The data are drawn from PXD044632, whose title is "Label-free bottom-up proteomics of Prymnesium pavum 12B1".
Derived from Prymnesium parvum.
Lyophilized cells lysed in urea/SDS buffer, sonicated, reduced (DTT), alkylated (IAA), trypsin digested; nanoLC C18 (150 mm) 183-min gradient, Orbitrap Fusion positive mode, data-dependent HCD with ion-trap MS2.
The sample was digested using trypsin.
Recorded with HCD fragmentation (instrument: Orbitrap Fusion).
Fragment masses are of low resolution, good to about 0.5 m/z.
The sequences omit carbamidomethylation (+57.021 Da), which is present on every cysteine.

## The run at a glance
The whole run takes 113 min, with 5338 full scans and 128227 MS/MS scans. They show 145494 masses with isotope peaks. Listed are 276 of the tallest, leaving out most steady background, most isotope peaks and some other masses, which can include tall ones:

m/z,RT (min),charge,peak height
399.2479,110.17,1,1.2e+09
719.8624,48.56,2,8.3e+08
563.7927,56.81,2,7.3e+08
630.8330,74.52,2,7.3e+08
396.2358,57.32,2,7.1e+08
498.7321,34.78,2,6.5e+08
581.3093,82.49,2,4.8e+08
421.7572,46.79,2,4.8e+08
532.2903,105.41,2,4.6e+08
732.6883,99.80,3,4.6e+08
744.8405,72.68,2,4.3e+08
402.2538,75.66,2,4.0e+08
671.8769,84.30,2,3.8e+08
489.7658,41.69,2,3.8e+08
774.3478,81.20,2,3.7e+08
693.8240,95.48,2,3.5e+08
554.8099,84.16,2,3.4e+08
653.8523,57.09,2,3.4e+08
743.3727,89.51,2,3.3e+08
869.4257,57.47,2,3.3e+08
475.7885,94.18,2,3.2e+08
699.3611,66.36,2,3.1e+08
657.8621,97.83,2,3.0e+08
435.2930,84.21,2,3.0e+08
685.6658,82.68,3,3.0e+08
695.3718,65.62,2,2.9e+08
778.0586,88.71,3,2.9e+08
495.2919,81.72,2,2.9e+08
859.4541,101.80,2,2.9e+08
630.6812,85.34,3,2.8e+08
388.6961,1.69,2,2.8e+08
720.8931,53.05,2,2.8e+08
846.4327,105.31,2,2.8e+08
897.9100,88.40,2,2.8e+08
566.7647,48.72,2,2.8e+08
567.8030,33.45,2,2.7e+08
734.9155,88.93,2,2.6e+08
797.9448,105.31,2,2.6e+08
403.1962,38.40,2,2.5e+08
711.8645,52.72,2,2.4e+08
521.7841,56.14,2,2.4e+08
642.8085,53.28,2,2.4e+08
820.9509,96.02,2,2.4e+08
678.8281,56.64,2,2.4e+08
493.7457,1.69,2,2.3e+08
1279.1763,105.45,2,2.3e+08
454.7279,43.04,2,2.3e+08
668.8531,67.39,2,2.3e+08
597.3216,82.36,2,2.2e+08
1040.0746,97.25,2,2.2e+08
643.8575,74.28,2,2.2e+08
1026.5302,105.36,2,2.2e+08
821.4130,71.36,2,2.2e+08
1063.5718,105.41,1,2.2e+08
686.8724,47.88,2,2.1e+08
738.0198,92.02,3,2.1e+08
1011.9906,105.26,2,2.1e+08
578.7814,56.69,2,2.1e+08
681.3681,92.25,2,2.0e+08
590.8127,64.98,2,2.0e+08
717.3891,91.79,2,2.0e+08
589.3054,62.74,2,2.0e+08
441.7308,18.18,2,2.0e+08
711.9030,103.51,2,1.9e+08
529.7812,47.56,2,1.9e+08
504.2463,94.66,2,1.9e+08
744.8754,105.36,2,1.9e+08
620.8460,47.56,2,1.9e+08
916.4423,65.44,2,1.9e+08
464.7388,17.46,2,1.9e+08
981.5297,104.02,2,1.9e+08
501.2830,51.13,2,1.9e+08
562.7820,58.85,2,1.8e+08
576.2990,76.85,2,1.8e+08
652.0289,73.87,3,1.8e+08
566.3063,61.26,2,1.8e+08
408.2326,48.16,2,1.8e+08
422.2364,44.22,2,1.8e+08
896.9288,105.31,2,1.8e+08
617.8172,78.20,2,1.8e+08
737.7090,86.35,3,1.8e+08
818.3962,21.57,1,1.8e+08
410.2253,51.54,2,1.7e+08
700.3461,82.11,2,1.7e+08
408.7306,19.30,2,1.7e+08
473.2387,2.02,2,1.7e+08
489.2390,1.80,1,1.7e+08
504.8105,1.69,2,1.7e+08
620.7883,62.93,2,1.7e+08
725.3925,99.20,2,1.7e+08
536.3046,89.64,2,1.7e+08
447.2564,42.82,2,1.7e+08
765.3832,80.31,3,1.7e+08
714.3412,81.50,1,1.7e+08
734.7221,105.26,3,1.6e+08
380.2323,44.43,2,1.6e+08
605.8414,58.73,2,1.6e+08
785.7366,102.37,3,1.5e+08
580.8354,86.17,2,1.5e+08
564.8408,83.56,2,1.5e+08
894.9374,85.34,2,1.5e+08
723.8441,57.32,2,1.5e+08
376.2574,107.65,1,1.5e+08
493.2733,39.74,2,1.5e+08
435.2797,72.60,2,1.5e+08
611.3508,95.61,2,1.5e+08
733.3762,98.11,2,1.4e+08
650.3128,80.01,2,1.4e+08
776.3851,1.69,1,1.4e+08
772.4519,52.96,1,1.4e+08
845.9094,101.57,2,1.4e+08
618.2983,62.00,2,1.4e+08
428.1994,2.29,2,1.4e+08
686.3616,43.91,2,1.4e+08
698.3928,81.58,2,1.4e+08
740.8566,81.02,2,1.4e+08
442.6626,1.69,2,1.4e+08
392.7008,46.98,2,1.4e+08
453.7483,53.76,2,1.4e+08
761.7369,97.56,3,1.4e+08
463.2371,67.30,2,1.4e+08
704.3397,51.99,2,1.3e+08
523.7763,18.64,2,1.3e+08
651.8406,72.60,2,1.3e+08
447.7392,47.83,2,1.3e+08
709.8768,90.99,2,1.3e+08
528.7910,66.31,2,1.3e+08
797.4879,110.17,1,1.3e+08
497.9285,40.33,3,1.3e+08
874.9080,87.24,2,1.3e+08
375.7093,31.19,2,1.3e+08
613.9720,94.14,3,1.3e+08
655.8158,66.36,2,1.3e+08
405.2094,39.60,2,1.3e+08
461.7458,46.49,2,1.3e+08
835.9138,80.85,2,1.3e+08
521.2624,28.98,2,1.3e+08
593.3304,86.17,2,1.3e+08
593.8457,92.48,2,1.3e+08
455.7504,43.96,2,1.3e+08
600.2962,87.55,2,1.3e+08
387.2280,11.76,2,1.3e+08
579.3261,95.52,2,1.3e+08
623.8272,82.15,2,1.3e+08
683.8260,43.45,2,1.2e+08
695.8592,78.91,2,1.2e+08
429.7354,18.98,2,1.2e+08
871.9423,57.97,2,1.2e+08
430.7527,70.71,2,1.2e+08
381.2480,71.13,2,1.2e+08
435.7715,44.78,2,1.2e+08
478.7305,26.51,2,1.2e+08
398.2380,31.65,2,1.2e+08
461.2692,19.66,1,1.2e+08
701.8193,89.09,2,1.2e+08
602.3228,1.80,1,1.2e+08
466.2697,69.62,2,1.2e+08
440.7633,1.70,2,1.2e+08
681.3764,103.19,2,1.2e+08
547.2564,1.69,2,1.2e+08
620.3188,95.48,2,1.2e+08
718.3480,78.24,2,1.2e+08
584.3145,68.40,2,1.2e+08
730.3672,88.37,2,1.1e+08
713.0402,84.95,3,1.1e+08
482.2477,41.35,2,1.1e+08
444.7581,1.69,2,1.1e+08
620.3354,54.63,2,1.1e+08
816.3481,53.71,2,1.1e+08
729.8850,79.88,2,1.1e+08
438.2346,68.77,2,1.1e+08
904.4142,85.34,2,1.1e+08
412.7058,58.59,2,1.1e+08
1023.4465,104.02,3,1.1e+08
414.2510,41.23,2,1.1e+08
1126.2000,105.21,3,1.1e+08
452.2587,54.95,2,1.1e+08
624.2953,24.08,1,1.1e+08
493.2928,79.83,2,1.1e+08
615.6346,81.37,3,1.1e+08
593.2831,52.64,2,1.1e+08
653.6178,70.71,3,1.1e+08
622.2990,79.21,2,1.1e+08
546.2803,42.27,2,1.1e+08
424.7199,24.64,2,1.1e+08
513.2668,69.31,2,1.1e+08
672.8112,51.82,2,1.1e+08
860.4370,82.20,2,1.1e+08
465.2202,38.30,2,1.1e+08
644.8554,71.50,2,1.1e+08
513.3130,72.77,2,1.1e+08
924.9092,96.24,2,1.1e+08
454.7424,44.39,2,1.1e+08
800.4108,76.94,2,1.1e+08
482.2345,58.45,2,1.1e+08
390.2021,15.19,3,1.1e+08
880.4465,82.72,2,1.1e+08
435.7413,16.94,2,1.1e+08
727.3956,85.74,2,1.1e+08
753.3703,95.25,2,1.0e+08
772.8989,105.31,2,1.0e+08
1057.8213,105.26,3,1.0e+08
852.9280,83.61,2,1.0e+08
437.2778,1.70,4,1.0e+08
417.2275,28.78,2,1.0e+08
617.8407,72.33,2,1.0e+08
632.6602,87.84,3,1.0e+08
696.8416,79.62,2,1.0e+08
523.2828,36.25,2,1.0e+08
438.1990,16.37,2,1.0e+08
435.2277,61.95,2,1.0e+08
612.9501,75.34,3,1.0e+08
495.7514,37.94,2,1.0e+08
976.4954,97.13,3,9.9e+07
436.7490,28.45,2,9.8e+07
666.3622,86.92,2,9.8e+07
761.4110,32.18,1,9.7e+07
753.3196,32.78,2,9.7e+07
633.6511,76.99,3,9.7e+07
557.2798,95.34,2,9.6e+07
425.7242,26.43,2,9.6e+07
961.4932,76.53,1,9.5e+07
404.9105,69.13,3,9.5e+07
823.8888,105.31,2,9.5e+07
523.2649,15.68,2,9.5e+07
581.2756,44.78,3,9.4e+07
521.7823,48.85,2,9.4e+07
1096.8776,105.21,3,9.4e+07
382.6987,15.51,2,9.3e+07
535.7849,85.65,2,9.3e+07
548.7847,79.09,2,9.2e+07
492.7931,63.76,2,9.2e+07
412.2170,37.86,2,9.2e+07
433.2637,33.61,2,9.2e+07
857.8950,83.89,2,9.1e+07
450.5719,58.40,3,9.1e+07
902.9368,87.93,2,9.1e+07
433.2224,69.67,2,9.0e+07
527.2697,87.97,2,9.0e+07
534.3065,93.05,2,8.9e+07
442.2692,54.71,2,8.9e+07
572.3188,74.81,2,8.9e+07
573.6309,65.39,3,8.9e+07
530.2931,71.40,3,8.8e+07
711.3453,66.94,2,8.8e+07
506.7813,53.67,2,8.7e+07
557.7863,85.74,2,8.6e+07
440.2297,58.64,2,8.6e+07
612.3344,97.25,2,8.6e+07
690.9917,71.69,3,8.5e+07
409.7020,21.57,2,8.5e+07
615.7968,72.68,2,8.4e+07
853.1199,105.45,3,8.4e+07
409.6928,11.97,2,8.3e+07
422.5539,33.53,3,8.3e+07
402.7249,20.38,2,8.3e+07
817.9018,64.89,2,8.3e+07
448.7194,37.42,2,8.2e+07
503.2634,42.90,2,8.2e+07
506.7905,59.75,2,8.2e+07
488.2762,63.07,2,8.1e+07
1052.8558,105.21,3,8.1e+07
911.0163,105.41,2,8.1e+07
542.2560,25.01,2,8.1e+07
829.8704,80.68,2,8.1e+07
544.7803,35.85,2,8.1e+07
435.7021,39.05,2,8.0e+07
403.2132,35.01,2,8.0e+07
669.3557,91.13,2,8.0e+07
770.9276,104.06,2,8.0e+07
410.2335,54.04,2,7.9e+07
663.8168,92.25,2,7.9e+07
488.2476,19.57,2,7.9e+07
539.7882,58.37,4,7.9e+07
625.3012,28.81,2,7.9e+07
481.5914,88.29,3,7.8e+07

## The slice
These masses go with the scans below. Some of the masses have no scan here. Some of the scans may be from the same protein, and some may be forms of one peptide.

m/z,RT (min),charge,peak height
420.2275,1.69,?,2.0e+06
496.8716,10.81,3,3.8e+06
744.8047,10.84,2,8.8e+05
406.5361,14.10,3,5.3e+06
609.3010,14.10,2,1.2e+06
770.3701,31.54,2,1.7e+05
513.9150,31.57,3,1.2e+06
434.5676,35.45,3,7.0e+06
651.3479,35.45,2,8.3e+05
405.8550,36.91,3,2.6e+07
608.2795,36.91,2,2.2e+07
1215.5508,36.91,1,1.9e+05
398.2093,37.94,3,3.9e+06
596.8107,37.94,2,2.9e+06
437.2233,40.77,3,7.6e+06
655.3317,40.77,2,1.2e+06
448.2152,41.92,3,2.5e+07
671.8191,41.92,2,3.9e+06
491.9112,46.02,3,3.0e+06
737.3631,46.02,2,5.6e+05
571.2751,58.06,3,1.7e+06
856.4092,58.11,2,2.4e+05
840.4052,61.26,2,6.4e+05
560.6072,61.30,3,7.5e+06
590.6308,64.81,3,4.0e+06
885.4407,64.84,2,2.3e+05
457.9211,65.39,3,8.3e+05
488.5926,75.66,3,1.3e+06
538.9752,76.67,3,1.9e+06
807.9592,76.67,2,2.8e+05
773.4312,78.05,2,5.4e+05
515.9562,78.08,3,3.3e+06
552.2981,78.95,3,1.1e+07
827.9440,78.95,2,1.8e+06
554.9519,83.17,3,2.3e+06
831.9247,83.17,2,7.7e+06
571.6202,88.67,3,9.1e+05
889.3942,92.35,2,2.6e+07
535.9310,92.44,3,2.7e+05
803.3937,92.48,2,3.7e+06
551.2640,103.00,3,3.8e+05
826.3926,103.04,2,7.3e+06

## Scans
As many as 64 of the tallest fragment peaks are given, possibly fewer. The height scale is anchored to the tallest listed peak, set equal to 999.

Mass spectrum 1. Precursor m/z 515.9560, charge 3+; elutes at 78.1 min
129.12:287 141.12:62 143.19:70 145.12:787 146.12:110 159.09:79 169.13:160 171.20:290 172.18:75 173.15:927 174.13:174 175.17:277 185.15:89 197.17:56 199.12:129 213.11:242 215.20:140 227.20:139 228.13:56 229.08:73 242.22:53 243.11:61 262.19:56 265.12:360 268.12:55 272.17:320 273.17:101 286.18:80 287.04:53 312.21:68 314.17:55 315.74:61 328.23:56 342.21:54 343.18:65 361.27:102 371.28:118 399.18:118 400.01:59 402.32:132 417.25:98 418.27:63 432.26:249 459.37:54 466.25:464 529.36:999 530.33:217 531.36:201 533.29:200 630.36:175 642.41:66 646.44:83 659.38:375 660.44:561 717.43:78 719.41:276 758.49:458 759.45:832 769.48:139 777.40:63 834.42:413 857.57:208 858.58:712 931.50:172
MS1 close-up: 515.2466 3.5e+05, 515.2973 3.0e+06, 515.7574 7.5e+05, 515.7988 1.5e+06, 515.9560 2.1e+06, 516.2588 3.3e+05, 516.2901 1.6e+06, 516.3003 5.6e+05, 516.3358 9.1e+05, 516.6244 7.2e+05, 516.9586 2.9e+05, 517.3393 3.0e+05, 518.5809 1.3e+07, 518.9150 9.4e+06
Suggested sequence: LKEIVDAFTPAVSR (99%)
Protein: Heat shock protein 70 (AB1Y20_014530, A0AB34IAS9)
Annotation: y(1) 175.17; b(2) 242.22; y(2) 262.19; y(5)^2+ 265.12; y(6)^2+ 315.74; y(3) 361.27; b(3) 371.28; y(4) 432.26; b(4)-H2O 466.25; y(5) 529.36; y(5) isotope 530.33; y(6) 630.36; b(7) 769.48; y(7) 777.40

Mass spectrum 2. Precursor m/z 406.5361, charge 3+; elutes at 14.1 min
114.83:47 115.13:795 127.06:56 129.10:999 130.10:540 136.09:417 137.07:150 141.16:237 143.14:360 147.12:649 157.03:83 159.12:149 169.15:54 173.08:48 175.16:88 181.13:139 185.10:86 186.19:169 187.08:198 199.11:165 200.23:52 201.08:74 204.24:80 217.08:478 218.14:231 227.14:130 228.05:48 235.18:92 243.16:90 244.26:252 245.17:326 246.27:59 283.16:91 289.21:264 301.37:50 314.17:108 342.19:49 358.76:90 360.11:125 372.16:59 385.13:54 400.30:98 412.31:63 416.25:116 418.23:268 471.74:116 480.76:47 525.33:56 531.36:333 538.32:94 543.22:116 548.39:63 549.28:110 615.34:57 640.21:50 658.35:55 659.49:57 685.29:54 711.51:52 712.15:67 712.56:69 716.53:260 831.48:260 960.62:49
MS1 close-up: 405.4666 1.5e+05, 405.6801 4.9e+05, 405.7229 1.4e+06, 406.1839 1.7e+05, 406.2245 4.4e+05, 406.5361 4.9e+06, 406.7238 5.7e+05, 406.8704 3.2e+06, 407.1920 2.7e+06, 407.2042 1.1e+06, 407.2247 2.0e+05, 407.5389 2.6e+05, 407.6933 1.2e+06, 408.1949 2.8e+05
Suggested sequence: AADEDGKIEAAK (99%)
Protein: Heat shock protein 70 (AB1Y20_014530, A0AB34IAS9)
Annotation: a(2) 115.13; y(1)-H2O 129.10; b(2) 143.14; y(1) 147.12; y(2) 218.14; y(3) 289.21; y(7)^2+ 358.76; y(8)^2+ 416.25; y(4) 418.23; y(9)-H2O^2+ 471.74; y(9)^2+ 480.76; y(5) 531.36; y(10)^2+ 538.32; y(6) 659.49; y(7) 716.53; y(8) 831.48; y(9) 960.62

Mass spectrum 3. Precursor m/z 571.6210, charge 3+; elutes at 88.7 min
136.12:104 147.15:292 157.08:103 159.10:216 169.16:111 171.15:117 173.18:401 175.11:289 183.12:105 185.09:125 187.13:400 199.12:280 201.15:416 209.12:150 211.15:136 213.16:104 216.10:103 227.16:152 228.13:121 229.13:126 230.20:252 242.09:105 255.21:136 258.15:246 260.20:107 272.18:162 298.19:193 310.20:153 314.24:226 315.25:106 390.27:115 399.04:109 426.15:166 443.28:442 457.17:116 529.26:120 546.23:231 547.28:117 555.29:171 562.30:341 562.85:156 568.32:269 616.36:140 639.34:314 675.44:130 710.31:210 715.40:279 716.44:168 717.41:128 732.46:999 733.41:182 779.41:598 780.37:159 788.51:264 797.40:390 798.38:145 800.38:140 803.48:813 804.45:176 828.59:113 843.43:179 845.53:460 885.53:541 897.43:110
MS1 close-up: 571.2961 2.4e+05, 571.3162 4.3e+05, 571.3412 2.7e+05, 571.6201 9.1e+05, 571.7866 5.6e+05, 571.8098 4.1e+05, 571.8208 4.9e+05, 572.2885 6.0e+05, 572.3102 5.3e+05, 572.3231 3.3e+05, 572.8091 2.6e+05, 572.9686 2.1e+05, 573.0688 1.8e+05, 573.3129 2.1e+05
Suggested sequence: HAMLDAASIAGLNCLR (99%)
Protein: Heat shock protein 70 (AB1Y20_014530, A0AB34IAS9)
Annotation: y(1) 175.11; b(2) 209.12; b(4)^2+ 227.16; y(4) 562.30; b(5) 568.32; b(6) 639.34; y(5) 675.44; b(7) 710.31; y(6)-NH3 715.40; y(6)-NH3 isotope 716.44; y(6) 732.46; y(6) isotope 733.41; b(8)-H2O or y(15)-H2O^2+ 779.41; y(15)^2+ 788.51; b(8) 797.40; b(8) isotope 798.38; y(7) 803.48; y(7) isotope 804.45

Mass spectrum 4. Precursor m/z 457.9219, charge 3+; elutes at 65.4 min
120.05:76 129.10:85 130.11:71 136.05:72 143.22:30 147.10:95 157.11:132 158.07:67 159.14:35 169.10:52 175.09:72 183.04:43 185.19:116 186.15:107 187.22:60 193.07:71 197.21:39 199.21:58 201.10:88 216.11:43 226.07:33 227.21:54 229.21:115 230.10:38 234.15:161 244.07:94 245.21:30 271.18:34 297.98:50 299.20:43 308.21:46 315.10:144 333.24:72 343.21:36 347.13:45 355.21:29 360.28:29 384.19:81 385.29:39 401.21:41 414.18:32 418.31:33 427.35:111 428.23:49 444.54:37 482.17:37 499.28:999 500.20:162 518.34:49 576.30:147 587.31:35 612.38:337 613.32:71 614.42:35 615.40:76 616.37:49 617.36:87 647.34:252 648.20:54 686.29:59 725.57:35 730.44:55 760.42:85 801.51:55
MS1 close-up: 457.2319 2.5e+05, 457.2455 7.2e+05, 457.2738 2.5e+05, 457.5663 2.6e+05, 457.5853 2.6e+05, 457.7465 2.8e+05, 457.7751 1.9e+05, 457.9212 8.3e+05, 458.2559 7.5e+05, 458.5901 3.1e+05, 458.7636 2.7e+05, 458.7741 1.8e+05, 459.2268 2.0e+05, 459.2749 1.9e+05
Suggested sequence: RGGIDILANEVSK (99%)
Protein: Heat shock protein 70 (AB1Y20_014530, A0AB34IAS9)
Annotation: a(1) or y(1)-H2O 129.10; y(1) 147.10; y(2)-H2O 216.11; y(2) 234.15; b(3) 271.18; y(3) 333.24; b(4) 384.19; b(5) 499.28; b(5) isotope 500.20; y(5) 576.30; b(6) 612.38; y(6) 647.34; y(6) isotope 648.20; b(7) 725.57; y(7) 760.42

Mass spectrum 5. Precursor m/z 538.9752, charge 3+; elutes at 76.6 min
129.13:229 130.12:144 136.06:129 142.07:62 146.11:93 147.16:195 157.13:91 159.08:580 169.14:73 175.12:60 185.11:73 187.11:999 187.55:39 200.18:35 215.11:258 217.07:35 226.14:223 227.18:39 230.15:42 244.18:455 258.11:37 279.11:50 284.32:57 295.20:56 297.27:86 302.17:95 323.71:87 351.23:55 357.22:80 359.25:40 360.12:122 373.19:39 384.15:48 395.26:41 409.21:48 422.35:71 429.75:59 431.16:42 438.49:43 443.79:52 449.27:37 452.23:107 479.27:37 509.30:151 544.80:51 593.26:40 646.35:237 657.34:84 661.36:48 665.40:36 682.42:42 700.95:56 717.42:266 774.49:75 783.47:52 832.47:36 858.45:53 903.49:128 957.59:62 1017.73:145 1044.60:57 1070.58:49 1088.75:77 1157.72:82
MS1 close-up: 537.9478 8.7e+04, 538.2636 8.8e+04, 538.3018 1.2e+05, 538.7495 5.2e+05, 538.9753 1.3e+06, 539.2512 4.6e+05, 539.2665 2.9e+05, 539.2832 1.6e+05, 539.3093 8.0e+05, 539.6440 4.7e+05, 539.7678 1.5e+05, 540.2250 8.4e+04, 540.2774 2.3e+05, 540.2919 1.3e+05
Suggested sequence: DVSPQAPTHILVIPK (99%)
Protein: HIT domain-containing protein (AB1Y20_005452, A0AB34J4A8)
Annotation: y(1)-H2O 129.13; y(1) 147.16; a(2) 187.11; b(2) 215.11; y(2)-H2O 226.14; y(2) 244.18; b(3) 302.17; y(3) 357.22; b(5)-H2O or y(9)^2+ 509.30; y(10)^2+ 544.80; y(12)^2+ 657.34; y(6) 682.42; y(13)^2+ 700.95; y(9) 1017.73; y(10) 1088.75

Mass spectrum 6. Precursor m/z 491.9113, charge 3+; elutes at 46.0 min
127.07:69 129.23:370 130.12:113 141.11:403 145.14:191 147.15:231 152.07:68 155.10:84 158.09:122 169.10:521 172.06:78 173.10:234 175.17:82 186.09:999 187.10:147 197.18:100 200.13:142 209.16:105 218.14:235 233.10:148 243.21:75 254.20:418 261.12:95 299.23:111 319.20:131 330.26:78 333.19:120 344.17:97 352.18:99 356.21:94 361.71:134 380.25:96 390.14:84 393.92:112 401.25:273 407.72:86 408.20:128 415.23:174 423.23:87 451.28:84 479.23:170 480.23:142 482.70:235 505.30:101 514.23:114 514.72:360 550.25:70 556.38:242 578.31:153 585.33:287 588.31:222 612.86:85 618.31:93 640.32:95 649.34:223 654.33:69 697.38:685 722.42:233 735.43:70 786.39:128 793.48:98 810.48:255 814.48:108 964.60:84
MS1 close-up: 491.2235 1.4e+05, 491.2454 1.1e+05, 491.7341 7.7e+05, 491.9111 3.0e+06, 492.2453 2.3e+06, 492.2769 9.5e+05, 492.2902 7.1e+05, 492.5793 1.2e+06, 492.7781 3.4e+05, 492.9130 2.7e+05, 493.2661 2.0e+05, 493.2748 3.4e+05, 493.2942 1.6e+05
Suggested sequence: ANLFGNAHAVAGGM(+15.99)K (99%)
Protein: Uncharacterized protein (AB1Y20_019981, A0AB34JTT7)
Annotation: y(1)-H2O 129.23; y(1) 147.15; a(2) 158.09; b(2)-NH3 169.10; b(2) 186.09; b(3) 299.23; y(3)-H2O 333.19; y(8)^2+ 393.92; y(4) 408.20; y(5) 479.23; y(11)^2+ 514.72; y(6) 578.31; y(12)^2+ 588.31; y(7) 649.34; y(8) 786.39

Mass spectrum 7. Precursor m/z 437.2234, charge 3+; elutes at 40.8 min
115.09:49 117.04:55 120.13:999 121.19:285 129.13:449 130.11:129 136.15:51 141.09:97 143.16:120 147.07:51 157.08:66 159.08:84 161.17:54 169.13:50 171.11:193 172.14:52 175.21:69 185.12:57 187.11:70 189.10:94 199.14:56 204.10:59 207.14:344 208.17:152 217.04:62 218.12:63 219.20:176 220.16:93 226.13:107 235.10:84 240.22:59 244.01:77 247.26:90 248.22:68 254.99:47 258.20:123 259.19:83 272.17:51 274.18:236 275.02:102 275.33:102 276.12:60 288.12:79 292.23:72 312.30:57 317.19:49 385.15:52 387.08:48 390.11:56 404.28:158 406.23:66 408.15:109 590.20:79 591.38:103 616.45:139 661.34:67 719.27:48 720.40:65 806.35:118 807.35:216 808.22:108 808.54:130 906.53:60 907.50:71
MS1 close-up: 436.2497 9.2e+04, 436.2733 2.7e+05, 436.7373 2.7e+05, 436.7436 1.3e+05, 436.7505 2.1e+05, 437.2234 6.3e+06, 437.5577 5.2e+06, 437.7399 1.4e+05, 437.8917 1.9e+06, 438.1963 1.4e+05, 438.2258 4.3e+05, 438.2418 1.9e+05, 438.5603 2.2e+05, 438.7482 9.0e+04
Suggested sequence: LGSFVSEADKEK (99%)
Protein: Heat shock protein 70 (AB1Y20_014530, A0AB34IAS9)
Annotation: imm(F) 120.13; y(1)-H2O 129.13; a(2) 143.16; y(1) 147.07; b(2) 171.11; b(3) 258.20; y(3) 404.28; b(6) 591.38; b(7) 720.40; y(7) 806.35; b(9) 906.53

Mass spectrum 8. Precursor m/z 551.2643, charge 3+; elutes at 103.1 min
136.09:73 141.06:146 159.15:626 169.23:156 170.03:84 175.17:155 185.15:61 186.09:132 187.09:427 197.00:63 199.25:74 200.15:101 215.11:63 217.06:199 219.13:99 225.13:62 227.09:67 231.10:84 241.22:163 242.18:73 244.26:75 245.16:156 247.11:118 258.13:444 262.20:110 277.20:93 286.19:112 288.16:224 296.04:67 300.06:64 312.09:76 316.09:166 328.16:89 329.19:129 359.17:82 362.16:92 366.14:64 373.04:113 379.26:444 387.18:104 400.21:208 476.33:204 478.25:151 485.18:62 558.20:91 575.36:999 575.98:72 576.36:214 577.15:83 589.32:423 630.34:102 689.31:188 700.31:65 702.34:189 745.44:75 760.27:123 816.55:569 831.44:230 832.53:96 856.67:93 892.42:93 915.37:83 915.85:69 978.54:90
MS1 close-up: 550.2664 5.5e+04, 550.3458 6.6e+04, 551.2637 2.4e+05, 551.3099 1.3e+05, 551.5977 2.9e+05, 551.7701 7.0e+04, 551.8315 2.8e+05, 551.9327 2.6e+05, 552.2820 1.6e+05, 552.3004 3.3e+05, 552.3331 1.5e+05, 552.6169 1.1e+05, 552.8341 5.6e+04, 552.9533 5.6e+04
Suggested sequence: GEEFNPFAANPVGFR (99%)
Protein: Uncharacterized protein (AB1Y20_019981, A0AB34JTT7)
Annotation: a(2) 159.15; y(1) 175.17; b(2) 187.09; a(3) or y(5)^2+ 288.16; b(3) 316.09; y(3)-NH3 362.16; y(3) 379.26; y(4) 478.25; y(5) 575.36; y(6) 689.31; y(7) 760.27; y(8) 831.44; y(8) isotope 832.53; b(8) 892.42; y(9) 978.54

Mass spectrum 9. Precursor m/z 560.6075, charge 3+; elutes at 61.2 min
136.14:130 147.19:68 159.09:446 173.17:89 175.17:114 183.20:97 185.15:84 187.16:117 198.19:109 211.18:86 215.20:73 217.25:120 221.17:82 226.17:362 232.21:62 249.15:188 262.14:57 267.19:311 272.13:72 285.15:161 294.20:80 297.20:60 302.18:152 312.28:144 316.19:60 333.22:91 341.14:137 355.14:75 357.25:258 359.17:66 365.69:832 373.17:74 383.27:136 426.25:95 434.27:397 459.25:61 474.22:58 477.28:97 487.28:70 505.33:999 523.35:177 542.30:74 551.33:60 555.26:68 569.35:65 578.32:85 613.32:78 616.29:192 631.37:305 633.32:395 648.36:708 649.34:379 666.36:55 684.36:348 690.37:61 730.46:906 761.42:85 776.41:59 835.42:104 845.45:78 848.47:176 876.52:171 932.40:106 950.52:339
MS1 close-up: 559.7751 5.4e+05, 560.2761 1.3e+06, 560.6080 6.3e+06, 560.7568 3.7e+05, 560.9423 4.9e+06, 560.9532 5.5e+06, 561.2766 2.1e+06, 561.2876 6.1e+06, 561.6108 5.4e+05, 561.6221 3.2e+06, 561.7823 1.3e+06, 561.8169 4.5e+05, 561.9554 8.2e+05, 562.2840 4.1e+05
Suggested sequence: EHPLTAWDPQATTGR (99%)
Protein: Uncharacterized protein (AB1Y20_019981, A0AB34JTT7)
Annotation: imm(W) 159.09; y(1) 175.17; y(2)-NH3 215.20; y(2) 232.21; b(2)-H2O 249.15; b(2) 267.19; y(3)-NH3 316.19; y(3) 333.22; y(7)^2+ 365.69; y(4) 434.27; b(4)-H2O 459.25; b(4) 477.28; y(5)-H2O 487.28; y(5) 505.33; b(5) 578.32; y(6)-NH3 616.29; b(6)-H2O 631.37; y(6) 633.32; y(7) 730.46; b(7) 835.42; y(8) 845.45; b(8) 950.52

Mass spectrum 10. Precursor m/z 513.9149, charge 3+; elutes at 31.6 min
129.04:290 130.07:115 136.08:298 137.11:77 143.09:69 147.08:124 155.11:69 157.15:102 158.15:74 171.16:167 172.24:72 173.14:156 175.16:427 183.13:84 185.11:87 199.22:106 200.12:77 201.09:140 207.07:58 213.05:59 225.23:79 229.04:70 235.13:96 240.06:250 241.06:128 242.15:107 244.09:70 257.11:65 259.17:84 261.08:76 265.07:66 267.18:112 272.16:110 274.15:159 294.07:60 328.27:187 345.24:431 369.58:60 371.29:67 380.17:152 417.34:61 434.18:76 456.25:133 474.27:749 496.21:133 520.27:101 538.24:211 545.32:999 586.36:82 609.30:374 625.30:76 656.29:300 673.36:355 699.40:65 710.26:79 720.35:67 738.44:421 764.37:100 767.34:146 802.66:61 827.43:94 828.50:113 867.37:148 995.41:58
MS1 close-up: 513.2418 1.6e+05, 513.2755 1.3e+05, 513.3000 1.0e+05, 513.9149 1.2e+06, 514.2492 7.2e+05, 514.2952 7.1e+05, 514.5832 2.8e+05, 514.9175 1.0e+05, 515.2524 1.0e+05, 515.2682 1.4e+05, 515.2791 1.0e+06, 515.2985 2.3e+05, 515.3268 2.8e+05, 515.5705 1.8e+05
Suggested sequence: LEHSAAEEQAEAVR (99%)
Protein: Parahox neighbor (AB1Y20_014783, A0AB34IBV9)
Annotation: y(1)-H2O 157.15; y(3)^2+ 173.14; y(1) 175.16; y(2)-NH3 257.11; y(2) 274.15; y(3) 345.24; b(7)^2+ 369.58; b(3) 380.17; b(8)^2+ 434.18; y(4)-H2O 456.25; y(4) 474.27; b(5)-H2O 520.27; b(5) 538.24; y(5) 545.32; b(6) 609.30; y(6)-NH3 656.29; y(6) 673.36; b(7)-H2O 720.35; b(7) 738.44; b(8) 867.37; b(9) 995.41

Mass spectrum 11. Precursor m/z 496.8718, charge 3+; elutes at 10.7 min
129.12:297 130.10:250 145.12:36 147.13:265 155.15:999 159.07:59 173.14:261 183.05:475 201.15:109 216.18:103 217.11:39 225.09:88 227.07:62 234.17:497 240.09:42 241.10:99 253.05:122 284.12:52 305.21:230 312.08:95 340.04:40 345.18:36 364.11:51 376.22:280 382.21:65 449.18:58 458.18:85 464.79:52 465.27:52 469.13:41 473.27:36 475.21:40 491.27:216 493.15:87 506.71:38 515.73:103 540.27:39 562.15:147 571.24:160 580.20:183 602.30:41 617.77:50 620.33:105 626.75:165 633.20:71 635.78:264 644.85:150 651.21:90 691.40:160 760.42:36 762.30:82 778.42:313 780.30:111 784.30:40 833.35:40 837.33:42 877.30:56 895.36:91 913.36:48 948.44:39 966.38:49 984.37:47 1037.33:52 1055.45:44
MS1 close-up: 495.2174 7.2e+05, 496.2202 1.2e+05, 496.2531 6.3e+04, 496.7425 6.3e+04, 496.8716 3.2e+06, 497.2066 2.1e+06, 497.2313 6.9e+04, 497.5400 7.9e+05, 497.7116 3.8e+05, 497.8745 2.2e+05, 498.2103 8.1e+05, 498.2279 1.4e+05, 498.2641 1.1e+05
Suggested sequence: EAEEDHSAEDAASK (99%)
Protein: Uncharacterized protein (AB1Y20_019981, A0AB34JTT7)
Annotation: y(1)-H2O 129.12; y(1) 147.13; a(2) 173.14; b(2)-H2O 183.05; b(2) 201.15; y(2)-H2O 216.18; y(2) 234.17; y(3) 305.21; b(3)-H2O 312.08; y(4) 376.22; y(9)-H2O^2+ 449.18; y(9)^2+ 458.18; y(5)-H2O 473.27; y(5) 491.27; y(10)-H2O^2+ 506.71; y(10)^2+ 515.73; y(11)-H2O^2+ 571.24; y(11)^2+ 580.20; y(6)-H2O 602.30; y(6) 620.33; y(12)-H2O^2+ 635.78; y(12)^2+ 644.85; y(7) 691.40; y(8)-H2O 760.42; y(8) 778.42; b(7)-H2O 780.30

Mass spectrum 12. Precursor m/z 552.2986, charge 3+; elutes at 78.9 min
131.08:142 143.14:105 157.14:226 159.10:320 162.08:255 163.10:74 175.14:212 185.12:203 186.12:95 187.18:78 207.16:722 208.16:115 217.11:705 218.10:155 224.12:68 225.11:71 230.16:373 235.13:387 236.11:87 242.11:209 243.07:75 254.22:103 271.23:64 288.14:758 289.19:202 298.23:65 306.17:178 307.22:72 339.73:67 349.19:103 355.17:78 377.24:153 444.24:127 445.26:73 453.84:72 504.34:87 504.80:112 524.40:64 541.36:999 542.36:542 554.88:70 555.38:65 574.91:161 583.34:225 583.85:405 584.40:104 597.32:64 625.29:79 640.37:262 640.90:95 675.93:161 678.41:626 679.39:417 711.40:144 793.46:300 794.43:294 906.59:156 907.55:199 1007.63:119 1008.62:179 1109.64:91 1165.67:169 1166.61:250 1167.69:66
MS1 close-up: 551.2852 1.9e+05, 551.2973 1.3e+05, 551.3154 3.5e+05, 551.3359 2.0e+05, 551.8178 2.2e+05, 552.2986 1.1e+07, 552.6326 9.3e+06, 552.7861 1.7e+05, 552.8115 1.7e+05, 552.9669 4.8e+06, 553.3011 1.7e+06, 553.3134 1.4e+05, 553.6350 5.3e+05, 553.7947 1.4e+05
Suggested sequence: FSAALGTTLDHPGVLR (99%)
Protein: Redoxin domain-containing protein (AB1Y20_023304, A0AB34JEZ0)
Annotation: y(1)-H2O 157.14; y(1) 175.14; a(2) 207.16; b(2)-H2O 217.11; b(2) 235.13; y(2) 288.14; b(3) 306.17; y(6)^2+ 339.73; a(4) 349.19; b(4) 377.24; y(4) 444.24; y(8)^2+ 453.84; y(9)^2+ 504.34; y(5)-NH3 524.40; y(5) 541.36; y(10)^2+ 554.88; y(11)^2+ 583.34; b(12)-H2O^2+ 597.32; y(6) 678.41; y(14)^2+ 711.40; y(7) 793.46; y(8) 906.59; y(9) 1007.63; y(11) 1165.67

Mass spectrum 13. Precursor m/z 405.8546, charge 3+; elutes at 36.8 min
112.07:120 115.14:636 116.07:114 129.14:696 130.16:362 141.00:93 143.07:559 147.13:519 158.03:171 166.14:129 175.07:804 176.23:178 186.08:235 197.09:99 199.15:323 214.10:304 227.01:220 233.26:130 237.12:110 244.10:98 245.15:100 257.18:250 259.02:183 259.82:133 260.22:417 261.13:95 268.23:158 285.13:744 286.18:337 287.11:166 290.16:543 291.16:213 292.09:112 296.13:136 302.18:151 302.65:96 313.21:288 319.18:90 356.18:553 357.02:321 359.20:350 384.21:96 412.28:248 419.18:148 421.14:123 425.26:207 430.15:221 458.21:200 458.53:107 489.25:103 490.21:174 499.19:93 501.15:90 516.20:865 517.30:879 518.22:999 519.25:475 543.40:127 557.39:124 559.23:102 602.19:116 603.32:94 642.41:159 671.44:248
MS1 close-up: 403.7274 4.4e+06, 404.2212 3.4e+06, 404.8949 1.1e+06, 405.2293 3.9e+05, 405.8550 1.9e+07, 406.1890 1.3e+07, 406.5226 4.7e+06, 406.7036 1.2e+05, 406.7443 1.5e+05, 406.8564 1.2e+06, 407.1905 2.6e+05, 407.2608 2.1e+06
Suggested sequence: FHACIAPEDR (99%)
Protein: Uncharacterized protein (AB1Y20_022952, A0AB34JFN5)
Annotation: b(2)^2+ 143.07; y(1) 175.07; a(2) 257.18; b(2) 285.13; y(2) 290.16; b(3) 356.18; y(3) 419.18; y(4)-NH3 or b(4)-NH3 499.19; y(4) or b(4) 516.20

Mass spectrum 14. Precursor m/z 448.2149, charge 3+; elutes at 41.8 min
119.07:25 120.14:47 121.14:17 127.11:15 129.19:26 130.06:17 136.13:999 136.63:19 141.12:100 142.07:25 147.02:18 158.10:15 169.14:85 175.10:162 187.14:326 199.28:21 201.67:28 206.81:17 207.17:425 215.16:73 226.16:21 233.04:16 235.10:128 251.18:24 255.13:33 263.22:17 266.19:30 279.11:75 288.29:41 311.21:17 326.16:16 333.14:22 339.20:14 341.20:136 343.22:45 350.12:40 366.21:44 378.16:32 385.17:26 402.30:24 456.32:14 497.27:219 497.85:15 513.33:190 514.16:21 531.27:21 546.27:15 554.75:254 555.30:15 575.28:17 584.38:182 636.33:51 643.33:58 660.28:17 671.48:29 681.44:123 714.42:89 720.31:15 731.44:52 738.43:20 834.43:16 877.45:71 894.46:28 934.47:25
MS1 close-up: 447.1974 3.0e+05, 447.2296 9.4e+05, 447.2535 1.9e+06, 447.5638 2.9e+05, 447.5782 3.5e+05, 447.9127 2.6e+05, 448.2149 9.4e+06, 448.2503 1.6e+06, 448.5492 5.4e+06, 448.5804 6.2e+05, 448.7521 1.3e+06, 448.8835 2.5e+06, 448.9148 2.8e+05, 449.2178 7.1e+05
Suggested sequence: AYDVYAEEARR (99%)
Protein: Uncharacterized protein (AB1Y20_022952, A0AB34JFN5)
Annotation: imm(Y) 136.13; y(1) 175.10; y(3)^2+ 201.67; a(2) 207.17; b(2) 235.10; y(4)^2+ 266.19; b(3) 350.12; y(6)^2+ 366.21; y(3)-NH3 385.17; y(3) 402.30; y(8)^2+ 497.27; y(4)-H2O 513.33; y(4)-H2O isotope 514.16; y(4) 531.27; y(9)^2+ 554.75; y(10)^2+ 636.33; y(5)-NH3 643.33; y(6)-NH3 714.42; y(6) 731.44; y(7)-NH3 877.45; y(7) 894.46

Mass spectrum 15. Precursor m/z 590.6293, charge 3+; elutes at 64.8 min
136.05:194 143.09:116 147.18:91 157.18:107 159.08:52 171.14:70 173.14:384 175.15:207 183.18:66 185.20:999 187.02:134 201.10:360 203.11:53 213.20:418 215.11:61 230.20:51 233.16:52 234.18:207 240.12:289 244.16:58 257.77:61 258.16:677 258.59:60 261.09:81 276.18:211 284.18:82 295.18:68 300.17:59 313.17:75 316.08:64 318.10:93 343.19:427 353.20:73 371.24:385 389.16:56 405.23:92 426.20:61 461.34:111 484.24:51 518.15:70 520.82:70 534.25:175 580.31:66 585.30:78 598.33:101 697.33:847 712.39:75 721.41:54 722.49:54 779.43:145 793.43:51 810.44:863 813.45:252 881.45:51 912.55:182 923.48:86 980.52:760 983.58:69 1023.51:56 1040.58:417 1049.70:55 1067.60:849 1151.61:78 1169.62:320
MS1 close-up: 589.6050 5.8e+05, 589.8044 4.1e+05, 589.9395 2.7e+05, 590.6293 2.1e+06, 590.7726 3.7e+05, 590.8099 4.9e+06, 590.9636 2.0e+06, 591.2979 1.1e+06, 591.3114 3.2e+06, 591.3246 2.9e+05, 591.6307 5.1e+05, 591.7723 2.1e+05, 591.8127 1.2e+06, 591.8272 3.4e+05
Suggested sequence: VLADAMEGAVTNHNISK (99%)
Protein: Heat shock protein 70 (AB1Y20_014530, A0AB34IAS9)
Annotation: y(1) 147.18; a(2) 185.20; b(2) 213.20; y(2) 234.18; b(3) 284.18; a(4) 371.24; y(4) 461.34; y(5)-H2O 580.31; y(11)^2+ 585.30; y(5) 598.33; y(15)^2+ 779.43; y(7) 813.45; y(8) 912.55; y(9) 983.58; y(10)-NH3 1023.51; y(10) 1040.58; y(11)-H2O 1151.61; y(11) 1169.62

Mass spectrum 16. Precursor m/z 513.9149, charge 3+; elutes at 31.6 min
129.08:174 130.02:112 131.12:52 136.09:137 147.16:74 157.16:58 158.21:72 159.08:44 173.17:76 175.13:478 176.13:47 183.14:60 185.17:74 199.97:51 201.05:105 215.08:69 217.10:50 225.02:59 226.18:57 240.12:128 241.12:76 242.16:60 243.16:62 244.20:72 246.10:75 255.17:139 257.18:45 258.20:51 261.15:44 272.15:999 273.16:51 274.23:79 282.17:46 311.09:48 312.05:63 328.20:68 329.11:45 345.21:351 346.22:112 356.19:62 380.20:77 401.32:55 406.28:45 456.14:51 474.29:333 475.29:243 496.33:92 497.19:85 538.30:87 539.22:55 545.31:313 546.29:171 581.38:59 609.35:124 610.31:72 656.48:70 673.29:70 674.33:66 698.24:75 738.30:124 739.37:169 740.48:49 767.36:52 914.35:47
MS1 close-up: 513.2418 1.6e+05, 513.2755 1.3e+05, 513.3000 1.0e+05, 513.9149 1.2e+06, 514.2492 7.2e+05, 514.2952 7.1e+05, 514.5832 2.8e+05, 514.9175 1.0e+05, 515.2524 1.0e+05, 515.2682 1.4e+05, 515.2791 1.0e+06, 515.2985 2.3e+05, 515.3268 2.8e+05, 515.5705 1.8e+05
The same precursor as scan 10 and at about the same time. Shared peaks include scan 10's b(7), y(1), y(2), y(3), y(3)^2+, y(4), y(5) and y(6).
Suggested sequence: LEHSAAEEQAEAVR (99%)
Protein: Parahox neighbor (AB1Y20_014783, A0AB34IBV9)
Annotation: y(1)-H2O 157.16; y(3)^2+ 173.17; y(1) 175.13; b(2) 243.16; y(2)-NH3 257.18; y(2) 274.23; y(3) 345.21; b(3) 380.20; y(4) 474.29; b(5) 538.30; y(5) 545.31; b(6) 609.35; y(6) 673.29; b(7) 738.30

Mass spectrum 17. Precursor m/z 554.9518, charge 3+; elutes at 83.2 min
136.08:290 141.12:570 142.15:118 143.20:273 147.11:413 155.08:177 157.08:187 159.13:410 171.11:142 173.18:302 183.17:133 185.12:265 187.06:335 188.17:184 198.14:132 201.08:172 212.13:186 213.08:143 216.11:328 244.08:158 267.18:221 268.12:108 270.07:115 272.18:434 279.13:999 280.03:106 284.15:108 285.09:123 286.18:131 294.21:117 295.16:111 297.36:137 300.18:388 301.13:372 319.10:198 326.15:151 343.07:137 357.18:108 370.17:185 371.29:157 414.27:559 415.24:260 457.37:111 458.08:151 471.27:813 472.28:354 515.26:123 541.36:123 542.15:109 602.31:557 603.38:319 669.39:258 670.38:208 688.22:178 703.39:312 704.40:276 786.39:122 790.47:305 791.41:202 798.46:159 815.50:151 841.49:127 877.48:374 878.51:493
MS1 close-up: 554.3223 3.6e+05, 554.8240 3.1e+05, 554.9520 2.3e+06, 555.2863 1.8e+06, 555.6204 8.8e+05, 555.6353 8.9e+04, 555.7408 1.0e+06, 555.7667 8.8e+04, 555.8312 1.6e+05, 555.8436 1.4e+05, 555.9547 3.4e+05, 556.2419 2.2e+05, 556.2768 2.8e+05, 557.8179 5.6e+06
Suggested sequence: LWNTATVSSTMGPGIK (99%)
Protein: Ribosomal protein (AB1Y20_022200, A0AB34JFN0)
Annotation: y(1) 147.11; imm(W) 159.13; a(2) 272.18; b(2) 300.18; y(4) or b(3) 414.27; y(5) 471.27; y(5) isotope 472.28; b(4) 515.26; y(6) 602.31; b(6)-H2O 669.39; y(7) 703.39; b(7) 786.39; y(8) 790.47; y(8) isotope 791.41; y(9) 877.48

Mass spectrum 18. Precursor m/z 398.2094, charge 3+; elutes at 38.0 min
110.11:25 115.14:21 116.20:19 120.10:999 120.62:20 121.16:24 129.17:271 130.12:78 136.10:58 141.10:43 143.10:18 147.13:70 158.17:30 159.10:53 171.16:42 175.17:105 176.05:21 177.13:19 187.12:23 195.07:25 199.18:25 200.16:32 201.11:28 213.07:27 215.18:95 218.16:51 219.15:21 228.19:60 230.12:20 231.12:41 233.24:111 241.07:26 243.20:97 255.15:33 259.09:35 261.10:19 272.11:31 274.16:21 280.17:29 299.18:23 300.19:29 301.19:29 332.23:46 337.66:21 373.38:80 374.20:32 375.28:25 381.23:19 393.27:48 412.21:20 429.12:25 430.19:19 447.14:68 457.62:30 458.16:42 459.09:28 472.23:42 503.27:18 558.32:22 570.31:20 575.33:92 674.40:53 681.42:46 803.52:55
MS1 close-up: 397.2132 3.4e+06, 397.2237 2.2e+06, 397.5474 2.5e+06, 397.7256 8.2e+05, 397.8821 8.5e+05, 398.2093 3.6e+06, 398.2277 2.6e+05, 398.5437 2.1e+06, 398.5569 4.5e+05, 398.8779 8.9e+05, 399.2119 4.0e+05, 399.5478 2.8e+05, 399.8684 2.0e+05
Suggested sequence: FLEEVKDNAK (99%)
Protein: GS catalytic domain-containing protein (AB1Y20_016737, A0AB34IBY2)
Annotation: imm(F) 120.10; y(1)-H2O 129.17; y(1) 147.13; y(2)-H2O 200.16; y(2) 218.16; a(2) 233.24; b(2)-H2O 243.20; y(3) 332.23; y(6)^2+ 337.66; y(4) 447.14; y(5) 575.33; y(6) 674.40; y(7) 803.52

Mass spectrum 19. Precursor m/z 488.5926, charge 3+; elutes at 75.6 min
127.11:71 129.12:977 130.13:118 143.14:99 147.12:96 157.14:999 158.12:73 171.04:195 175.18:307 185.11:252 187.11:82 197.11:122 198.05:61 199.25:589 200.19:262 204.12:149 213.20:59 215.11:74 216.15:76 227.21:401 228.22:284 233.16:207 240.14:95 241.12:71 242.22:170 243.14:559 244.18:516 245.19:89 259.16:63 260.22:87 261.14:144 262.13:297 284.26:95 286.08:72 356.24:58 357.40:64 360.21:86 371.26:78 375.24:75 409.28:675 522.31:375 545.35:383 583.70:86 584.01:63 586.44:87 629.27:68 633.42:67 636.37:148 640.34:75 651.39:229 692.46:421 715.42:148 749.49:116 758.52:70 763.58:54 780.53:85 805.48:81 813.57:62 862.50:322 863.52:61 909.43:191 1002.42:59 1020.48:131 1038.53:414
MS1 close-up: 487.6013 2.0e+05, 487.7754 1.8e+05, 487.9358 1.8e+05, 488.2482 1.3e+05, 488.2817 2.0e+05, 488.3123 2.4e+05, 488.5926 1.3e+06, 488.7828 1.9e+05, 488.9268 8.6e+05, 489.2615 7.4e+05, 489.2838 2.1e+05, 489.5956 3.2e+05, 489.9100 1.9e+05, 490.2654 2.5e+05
Suggested sequence: AILKEEEEIFSR (99%)
Protein: Alanine--tRNA ligase (AB1Y20_018732, A0AB34JSZ8)
Annotation: a(2) or y(1)-H2O 157.14; y(1) 175.18; b(2) 185.11; y(2) 262.13; y(3) 409.28; y(4) 522.31; y(9)^2+ 583.70; y(5)-H2O 633.42; b(11)-H2O^2+ 636.37; y(10)^2+ 640.34; y(5) 651.39; y(6) 780.53; b(7) 813.57; y(7) 909.43; y(8)-H2O 1020.48; y(8) 1038.53

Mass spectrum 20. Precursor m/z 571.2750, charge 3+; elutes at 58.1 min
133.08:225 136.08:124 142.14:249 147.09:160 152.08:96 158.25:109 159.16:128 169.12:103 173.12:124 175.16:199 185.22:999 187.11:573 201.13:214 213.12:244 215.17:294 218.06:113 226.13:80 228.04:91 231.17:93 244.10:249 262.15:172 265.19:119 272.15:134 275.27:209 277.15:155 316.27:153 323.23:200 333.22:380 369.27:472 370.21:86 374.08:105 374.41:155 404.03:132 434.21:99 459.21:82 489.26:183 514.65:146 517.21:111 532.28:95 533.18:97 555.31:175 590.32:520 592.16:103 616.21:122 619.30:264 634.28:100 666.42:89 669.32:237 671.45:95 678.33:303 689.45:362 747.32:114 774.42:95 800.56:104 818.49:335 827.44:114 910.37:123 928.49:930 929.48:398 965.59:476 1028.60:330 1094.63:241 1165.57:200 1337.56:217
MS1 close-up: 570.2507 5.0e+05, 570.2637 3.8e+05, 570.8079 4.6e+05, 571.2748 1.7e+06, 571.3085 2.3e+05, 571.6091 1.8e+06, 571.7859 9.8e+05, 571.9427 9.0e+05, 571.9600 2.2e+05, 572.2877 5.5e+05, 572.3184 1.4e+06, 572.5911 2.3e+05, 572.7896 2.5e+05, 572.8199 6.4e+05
Suggested sequence: ITCGDAEFEVTDVKK (99%)
Protein: Alanine--tRNA ligase (AB1Y20_018732, A0AB34JSZ8)
Annotation: y(1) 147.09; a(2) 187.11; b(2) 215.17; y(2) 275.27; b(7)^2+ or y(3) 374.41; y(4) 489.26; y(5) 590.32; y(12)^2+ 669.32; y(6)-H2O 671.45; y(6) 689.45; b(7) 747.32; b(14)-H2O^2+ 774.42; y(7) 818.49; y(8) 965.59; y(9) 1094.63; y(10) 1165.57; y(12) 1337.56

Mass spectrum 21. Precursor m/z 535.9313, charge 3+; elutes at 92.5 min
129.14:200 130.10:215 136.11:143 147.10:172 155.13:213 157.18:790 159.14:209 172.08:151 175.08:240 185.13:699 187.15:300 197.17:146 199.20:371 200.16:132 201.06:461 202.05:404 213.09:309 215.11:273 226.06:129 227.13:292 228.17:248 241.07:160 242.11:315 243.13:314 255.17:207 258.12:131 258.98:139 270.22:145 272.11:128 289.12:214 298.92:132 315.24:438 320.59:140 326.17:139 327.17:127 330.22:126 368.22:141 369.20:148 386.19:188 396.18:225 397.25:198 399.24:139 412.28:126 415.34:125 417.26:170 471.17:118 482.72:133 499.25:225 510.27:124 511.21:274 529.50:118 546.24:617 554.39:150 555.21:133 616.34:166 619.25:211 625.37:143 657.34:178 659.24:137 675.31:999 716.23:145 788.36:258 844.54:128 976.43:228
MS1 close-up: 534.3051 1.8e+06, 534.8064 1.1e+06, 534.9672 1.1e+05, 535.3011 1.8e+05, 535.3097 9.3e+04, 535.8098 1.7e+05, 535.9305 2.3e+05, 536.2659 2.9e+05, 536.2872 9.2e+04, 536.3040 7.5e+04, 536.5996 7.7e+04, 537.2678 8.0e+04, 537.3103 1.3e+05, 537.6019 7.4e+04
Suggested sequence: ALSNLMSTLEEQNR (99%)
Protein: S1 motif domain-containing protein (AB1Y20_001434, A0AB34KBN9)
Annotation: a(2) 157.18; y(1) 175.08; b(2) 185.13; b(3) 272.11; y(2) 289.12; b(4) 386.19; y(3) 417.26; b(5) 499.25; y(4) 546.24; y(9)^2+ 554.39; y(5) 675.31; b(13)^2+ 716.23; y(6) 788.36; y(8) 976.43

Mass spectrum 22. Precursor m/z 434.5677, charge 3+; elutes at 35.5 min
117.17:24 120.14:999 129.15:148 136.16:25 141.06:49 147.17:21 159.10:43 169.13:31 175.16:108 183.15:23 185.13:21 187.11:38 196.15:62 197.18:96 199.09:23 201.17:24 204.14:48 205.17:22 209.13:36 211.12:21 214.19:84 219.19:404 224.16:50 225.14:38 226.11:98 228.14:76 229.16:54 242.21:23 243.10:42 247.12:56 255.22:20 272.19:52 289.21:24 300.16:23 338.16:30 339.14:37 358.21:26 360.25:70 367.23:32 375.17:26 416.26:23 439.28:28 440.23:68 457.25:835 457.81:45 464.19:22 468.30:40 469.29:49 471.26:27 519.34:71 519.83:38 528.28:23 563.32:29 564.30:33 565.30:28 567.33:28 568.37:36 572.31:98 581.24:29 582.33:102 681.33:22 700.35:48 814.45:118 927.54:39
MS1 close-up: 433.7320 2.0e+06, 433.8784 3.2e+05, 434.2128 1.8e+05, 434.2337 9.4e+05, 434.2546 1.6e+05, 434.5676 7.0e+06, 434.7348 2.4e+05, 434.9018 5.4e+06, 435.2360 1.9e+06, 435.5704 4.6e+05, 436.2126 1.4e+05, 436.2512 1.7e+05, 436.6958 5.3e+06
Suggested sequence: FVQLNKDPANR (99%)
Protein: Uncharacterized protein (AB1Y20_019981, A0AB34JTT7)
Annotation: imm(F) 120.14; y(1) 175.16; a(2) 219.19; b(2) 247.12; y(2) 289.21; b(3)-NH3 358.21; y(3) 360.25; b(3) 375.17; y(4)-H2O 439.28; y(4)-NH3 440.23; y(4) 457.25; b(4)-NH3 471.26; y(9)^2+ 528.28; b(10)^2+ 564.30; y(5) 572.31; y(6) 700.35; y(7) 814.45; y(8) 927.54

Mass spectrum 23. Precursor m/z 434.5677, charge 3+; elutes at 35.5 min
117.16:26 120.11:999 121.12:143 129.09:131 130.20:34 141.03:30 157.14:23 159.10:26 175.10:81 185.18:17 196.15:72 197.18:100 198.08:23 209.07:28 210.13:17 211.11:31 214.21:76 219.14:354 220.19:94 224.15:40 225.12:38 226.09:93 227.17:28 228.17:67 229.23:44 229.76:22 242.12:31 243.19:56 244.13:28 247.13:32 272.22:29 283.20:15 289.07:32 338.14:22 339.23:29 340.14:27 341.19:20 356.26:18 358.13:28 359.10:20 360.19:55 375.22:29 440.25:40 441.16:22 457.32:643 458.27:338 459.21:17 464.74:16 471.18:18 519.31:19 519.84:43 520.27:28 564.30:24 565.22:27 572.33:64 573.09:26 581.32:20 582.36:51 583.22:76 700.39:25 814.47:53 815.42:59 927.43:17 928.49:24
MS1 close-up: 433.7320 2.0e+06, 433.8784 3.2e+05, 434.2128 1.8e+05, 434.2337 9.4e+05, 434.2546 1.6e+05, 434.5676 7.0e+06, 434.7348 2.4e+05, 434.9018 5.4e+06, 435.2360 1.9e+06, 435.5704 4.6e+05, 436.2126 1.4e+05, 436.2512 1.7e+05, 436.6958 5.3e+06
Same precursor as scan 22 and at about the same time. Shared peaks include scan 22's b(3), b(10)^2+, y(1), y(3), y(4), y(5), y(6) and y(7).
Suggested sequence: FVQLNKDPANR (99%)
Protein: Uncharacterized protein (AB1Y20_019981, A0AB34JTT7)
Annotation: imm(F) 120.11; y(1)-H2O 157.14; y(1) 175.10; a(2) 219.14; b(2) 247.13; y(3) 360.19; b(3) 375.22; y(4)-NH3 440.25; y(4) 457.32; b(10)^2+ 564.30; y(5) 572.33; y(6) 700.39; y(7) 814.47

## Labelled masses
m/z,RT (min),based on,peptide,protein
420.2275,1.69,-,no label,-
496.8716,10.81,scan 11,EAEEDHSAEDAASK,Uncharacterized protein (A0AB34JTT7)
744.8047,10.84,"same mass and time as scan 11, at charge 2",EAEEDHSAEDAASK,Uncharacterized protein (A0AB34JTT7)
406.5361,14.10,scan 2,AADEDGKIEAAK,Heat shock protein 70 (A0AB34IAS9)
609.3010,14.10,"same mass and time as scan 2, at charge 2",AADEDGKIEAAK,Heat shock protein 70 (A0AB34IAS9)
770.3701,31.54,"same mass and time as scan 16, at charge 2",LEHSAAEEQAEAVR,Parahox neighbor (A0AB34IBV9)
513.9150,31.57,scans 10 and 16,LEHSAAEEQAEAVR,Parahox neighbor (A0AB34IBV9)
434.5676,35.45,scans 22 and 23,FVQLNKDPANR,Uncharacterized protein (A0AB34JTT7)
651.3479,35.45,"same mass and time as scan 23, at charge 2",FVQLNKDPANR,Uncharacterized protein (A0AB34JTT7)
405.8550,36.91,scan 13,FHACIAPEDR,Uncharacterized protein (A0AB34JFN5)
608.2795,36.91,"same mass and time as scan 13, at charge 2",FHACIAPEDR,Uncharacterized protein (A0AB34JFN5)
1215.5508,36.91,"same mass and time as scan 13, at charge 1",FHACIAPEDR,Uncharacterized protein (A0AB34JFN5)
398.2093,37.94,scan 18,FLEEVKDNAK,GS catalytic domain-containing protein (A0AB34IBY2)
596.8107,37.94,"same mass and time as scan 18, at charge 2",FLEEVKDNAK,GS catalytic domain-containing protein (A0AB34IBY2)
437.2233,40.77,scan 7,LGSFVSEADKEK,Heat shock protein 70 (A0AB34IAS9)
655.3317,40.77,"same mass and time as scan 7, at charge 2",LGSFVSEADKEK,Heat shock protein 70 (A0AB34IAS9)
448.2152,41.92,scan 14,AYDVYAEEARR,Uncharacterized protein (A0AB34JFN5)
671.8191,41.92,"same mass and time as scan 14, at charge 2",AYDVYAEEARR,Uncharacterized protein (A0AB34JFN5)
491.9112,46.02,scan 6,ANLFGNAHAVAGGM(+15.99)K,Uncharacterized protein (A0AB34JTT7)
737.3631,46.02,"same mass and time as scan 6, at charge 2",ANLFGNAHAVAGGM(+15.99)K,Uncharacterized protein (A0AB34JTT7)
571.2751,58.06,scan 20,ITCGDAEFEVTDVKK,Alanine--tRNA ligase (A0AB34JSZ8)
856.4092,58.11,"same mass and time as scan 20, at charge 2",ITCGDAEFEVTDVKK,Alanine--tRNA ligase (A0AB34JSZ8)
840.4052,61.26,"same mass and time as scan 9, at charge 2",EHPLTAWDPQATTGR,Uncharacterized protein (A0AB34JTT7)
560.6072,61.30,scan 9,EHPLTAWDPQATTGR,Uncharacterized protein (A0AB34JTT7)
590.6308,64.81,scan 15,VLADAMEGAVTNHNISK,Heat shock protein 70 (A0AB34IAS9)
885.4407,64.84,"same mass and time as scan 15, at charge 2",VLADAMEGAVTNHNISK,Heat shock protein 70 (A0AB34IAS9)
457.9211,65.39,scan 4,RGGIDILANEVSK,Heat shock protein 70 (A0AB34IAS9)
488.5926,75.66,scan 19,AILKEEEEIFSR,Alanine--tRNA ligase (A0AB34JSZ8)
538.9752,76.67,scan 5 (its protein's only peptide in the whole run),DVSPQAPTHILVIPK,HIT domain-containing protein (A0AB34J4A8) (rests on one peptide)
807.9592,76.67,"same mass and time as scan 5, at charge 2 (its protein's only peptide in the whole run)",DVSPQAPTHILVIPK,HIT domain-containing protein (A0AB34J4A8) (rests on one peptide)
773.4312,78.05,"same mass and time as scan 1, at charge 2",LKEIVDAFTPAVSR,Heat shock protein 70 (A0AB34IAS9)
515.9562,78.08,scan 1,LKEIVDAFTPAVSR,Heat shock protein 70 (A0AB34IAS9)
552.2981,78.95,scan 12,FSAALGTTLDHPGVLR,Redoxin domain-containing protein (A0AB34JEZ0)
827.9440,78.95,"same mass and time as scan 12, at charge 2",FSAALGTTLDHPGVLR,Redoxin domain-containing protein (A0AB34JEZ0)
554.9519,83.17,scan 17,LWNTATVSSTMGPGIK,Ribosomal protein (A0AB34JFN0)
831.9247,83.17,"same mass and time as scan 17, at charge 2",LWNTATVSSTMGPGIK,Ribosomal protein (A0AB34JFN0)
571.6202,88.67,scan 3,HAMLDAASIAGLNCLR,Heat shock protein 70 (A0AB34IAS9)
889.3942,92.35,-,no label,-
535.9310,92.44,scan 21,ALSNLMSTLEEQNR,S1 motif domain-containing protein (A0AB34KBN9)
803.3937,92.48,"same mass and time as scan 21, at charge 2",ALSNLMSTLEEQNR,S1 motif domain-containing protein (A0AB34KBN9)
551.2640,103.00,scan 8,GEEFNPFAANPVGFR,Uncharacterized protein (A0AB34JTT7)
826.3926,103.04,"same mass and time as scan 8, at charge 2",GEEFNPFAANPVGFR,Uncharacterized protein (A0AB34JTT7)

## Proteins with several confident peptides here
- Scans 1, 2, 3, 4, 7 and 15: 6 peptides of Heat shock protein 70 (AB1Y20_014530, A0AB34IAS9). These scans cover residues 22-34, 155-170, 318-334, 490-501, 657-668 and 696-709 of its 851 residues.
- Scans 6, 8, 9, 11, 22 and 23: 5 peptides of Uncharacterized protein (AB1Y20_019981, A0AB34JTT7). These scans cover residues 8-21, 76-90, 284-298, 311-321 and 545-559 of its 876 residues.
- Scans 13 and 14: 2 peptides of Uncharacterized protein (AB1Y20_022952, A0AB34JFN5). These scans cover residues 394-403 and 607-617 of its 709 residues.
- Scans 19 and 20: 2 peptides of Alanine--tRNA ligase (AB1Y20_018732, A0AB34JSZ8). These scans cover residues 487-498 and 660-674 of its 1061 residues.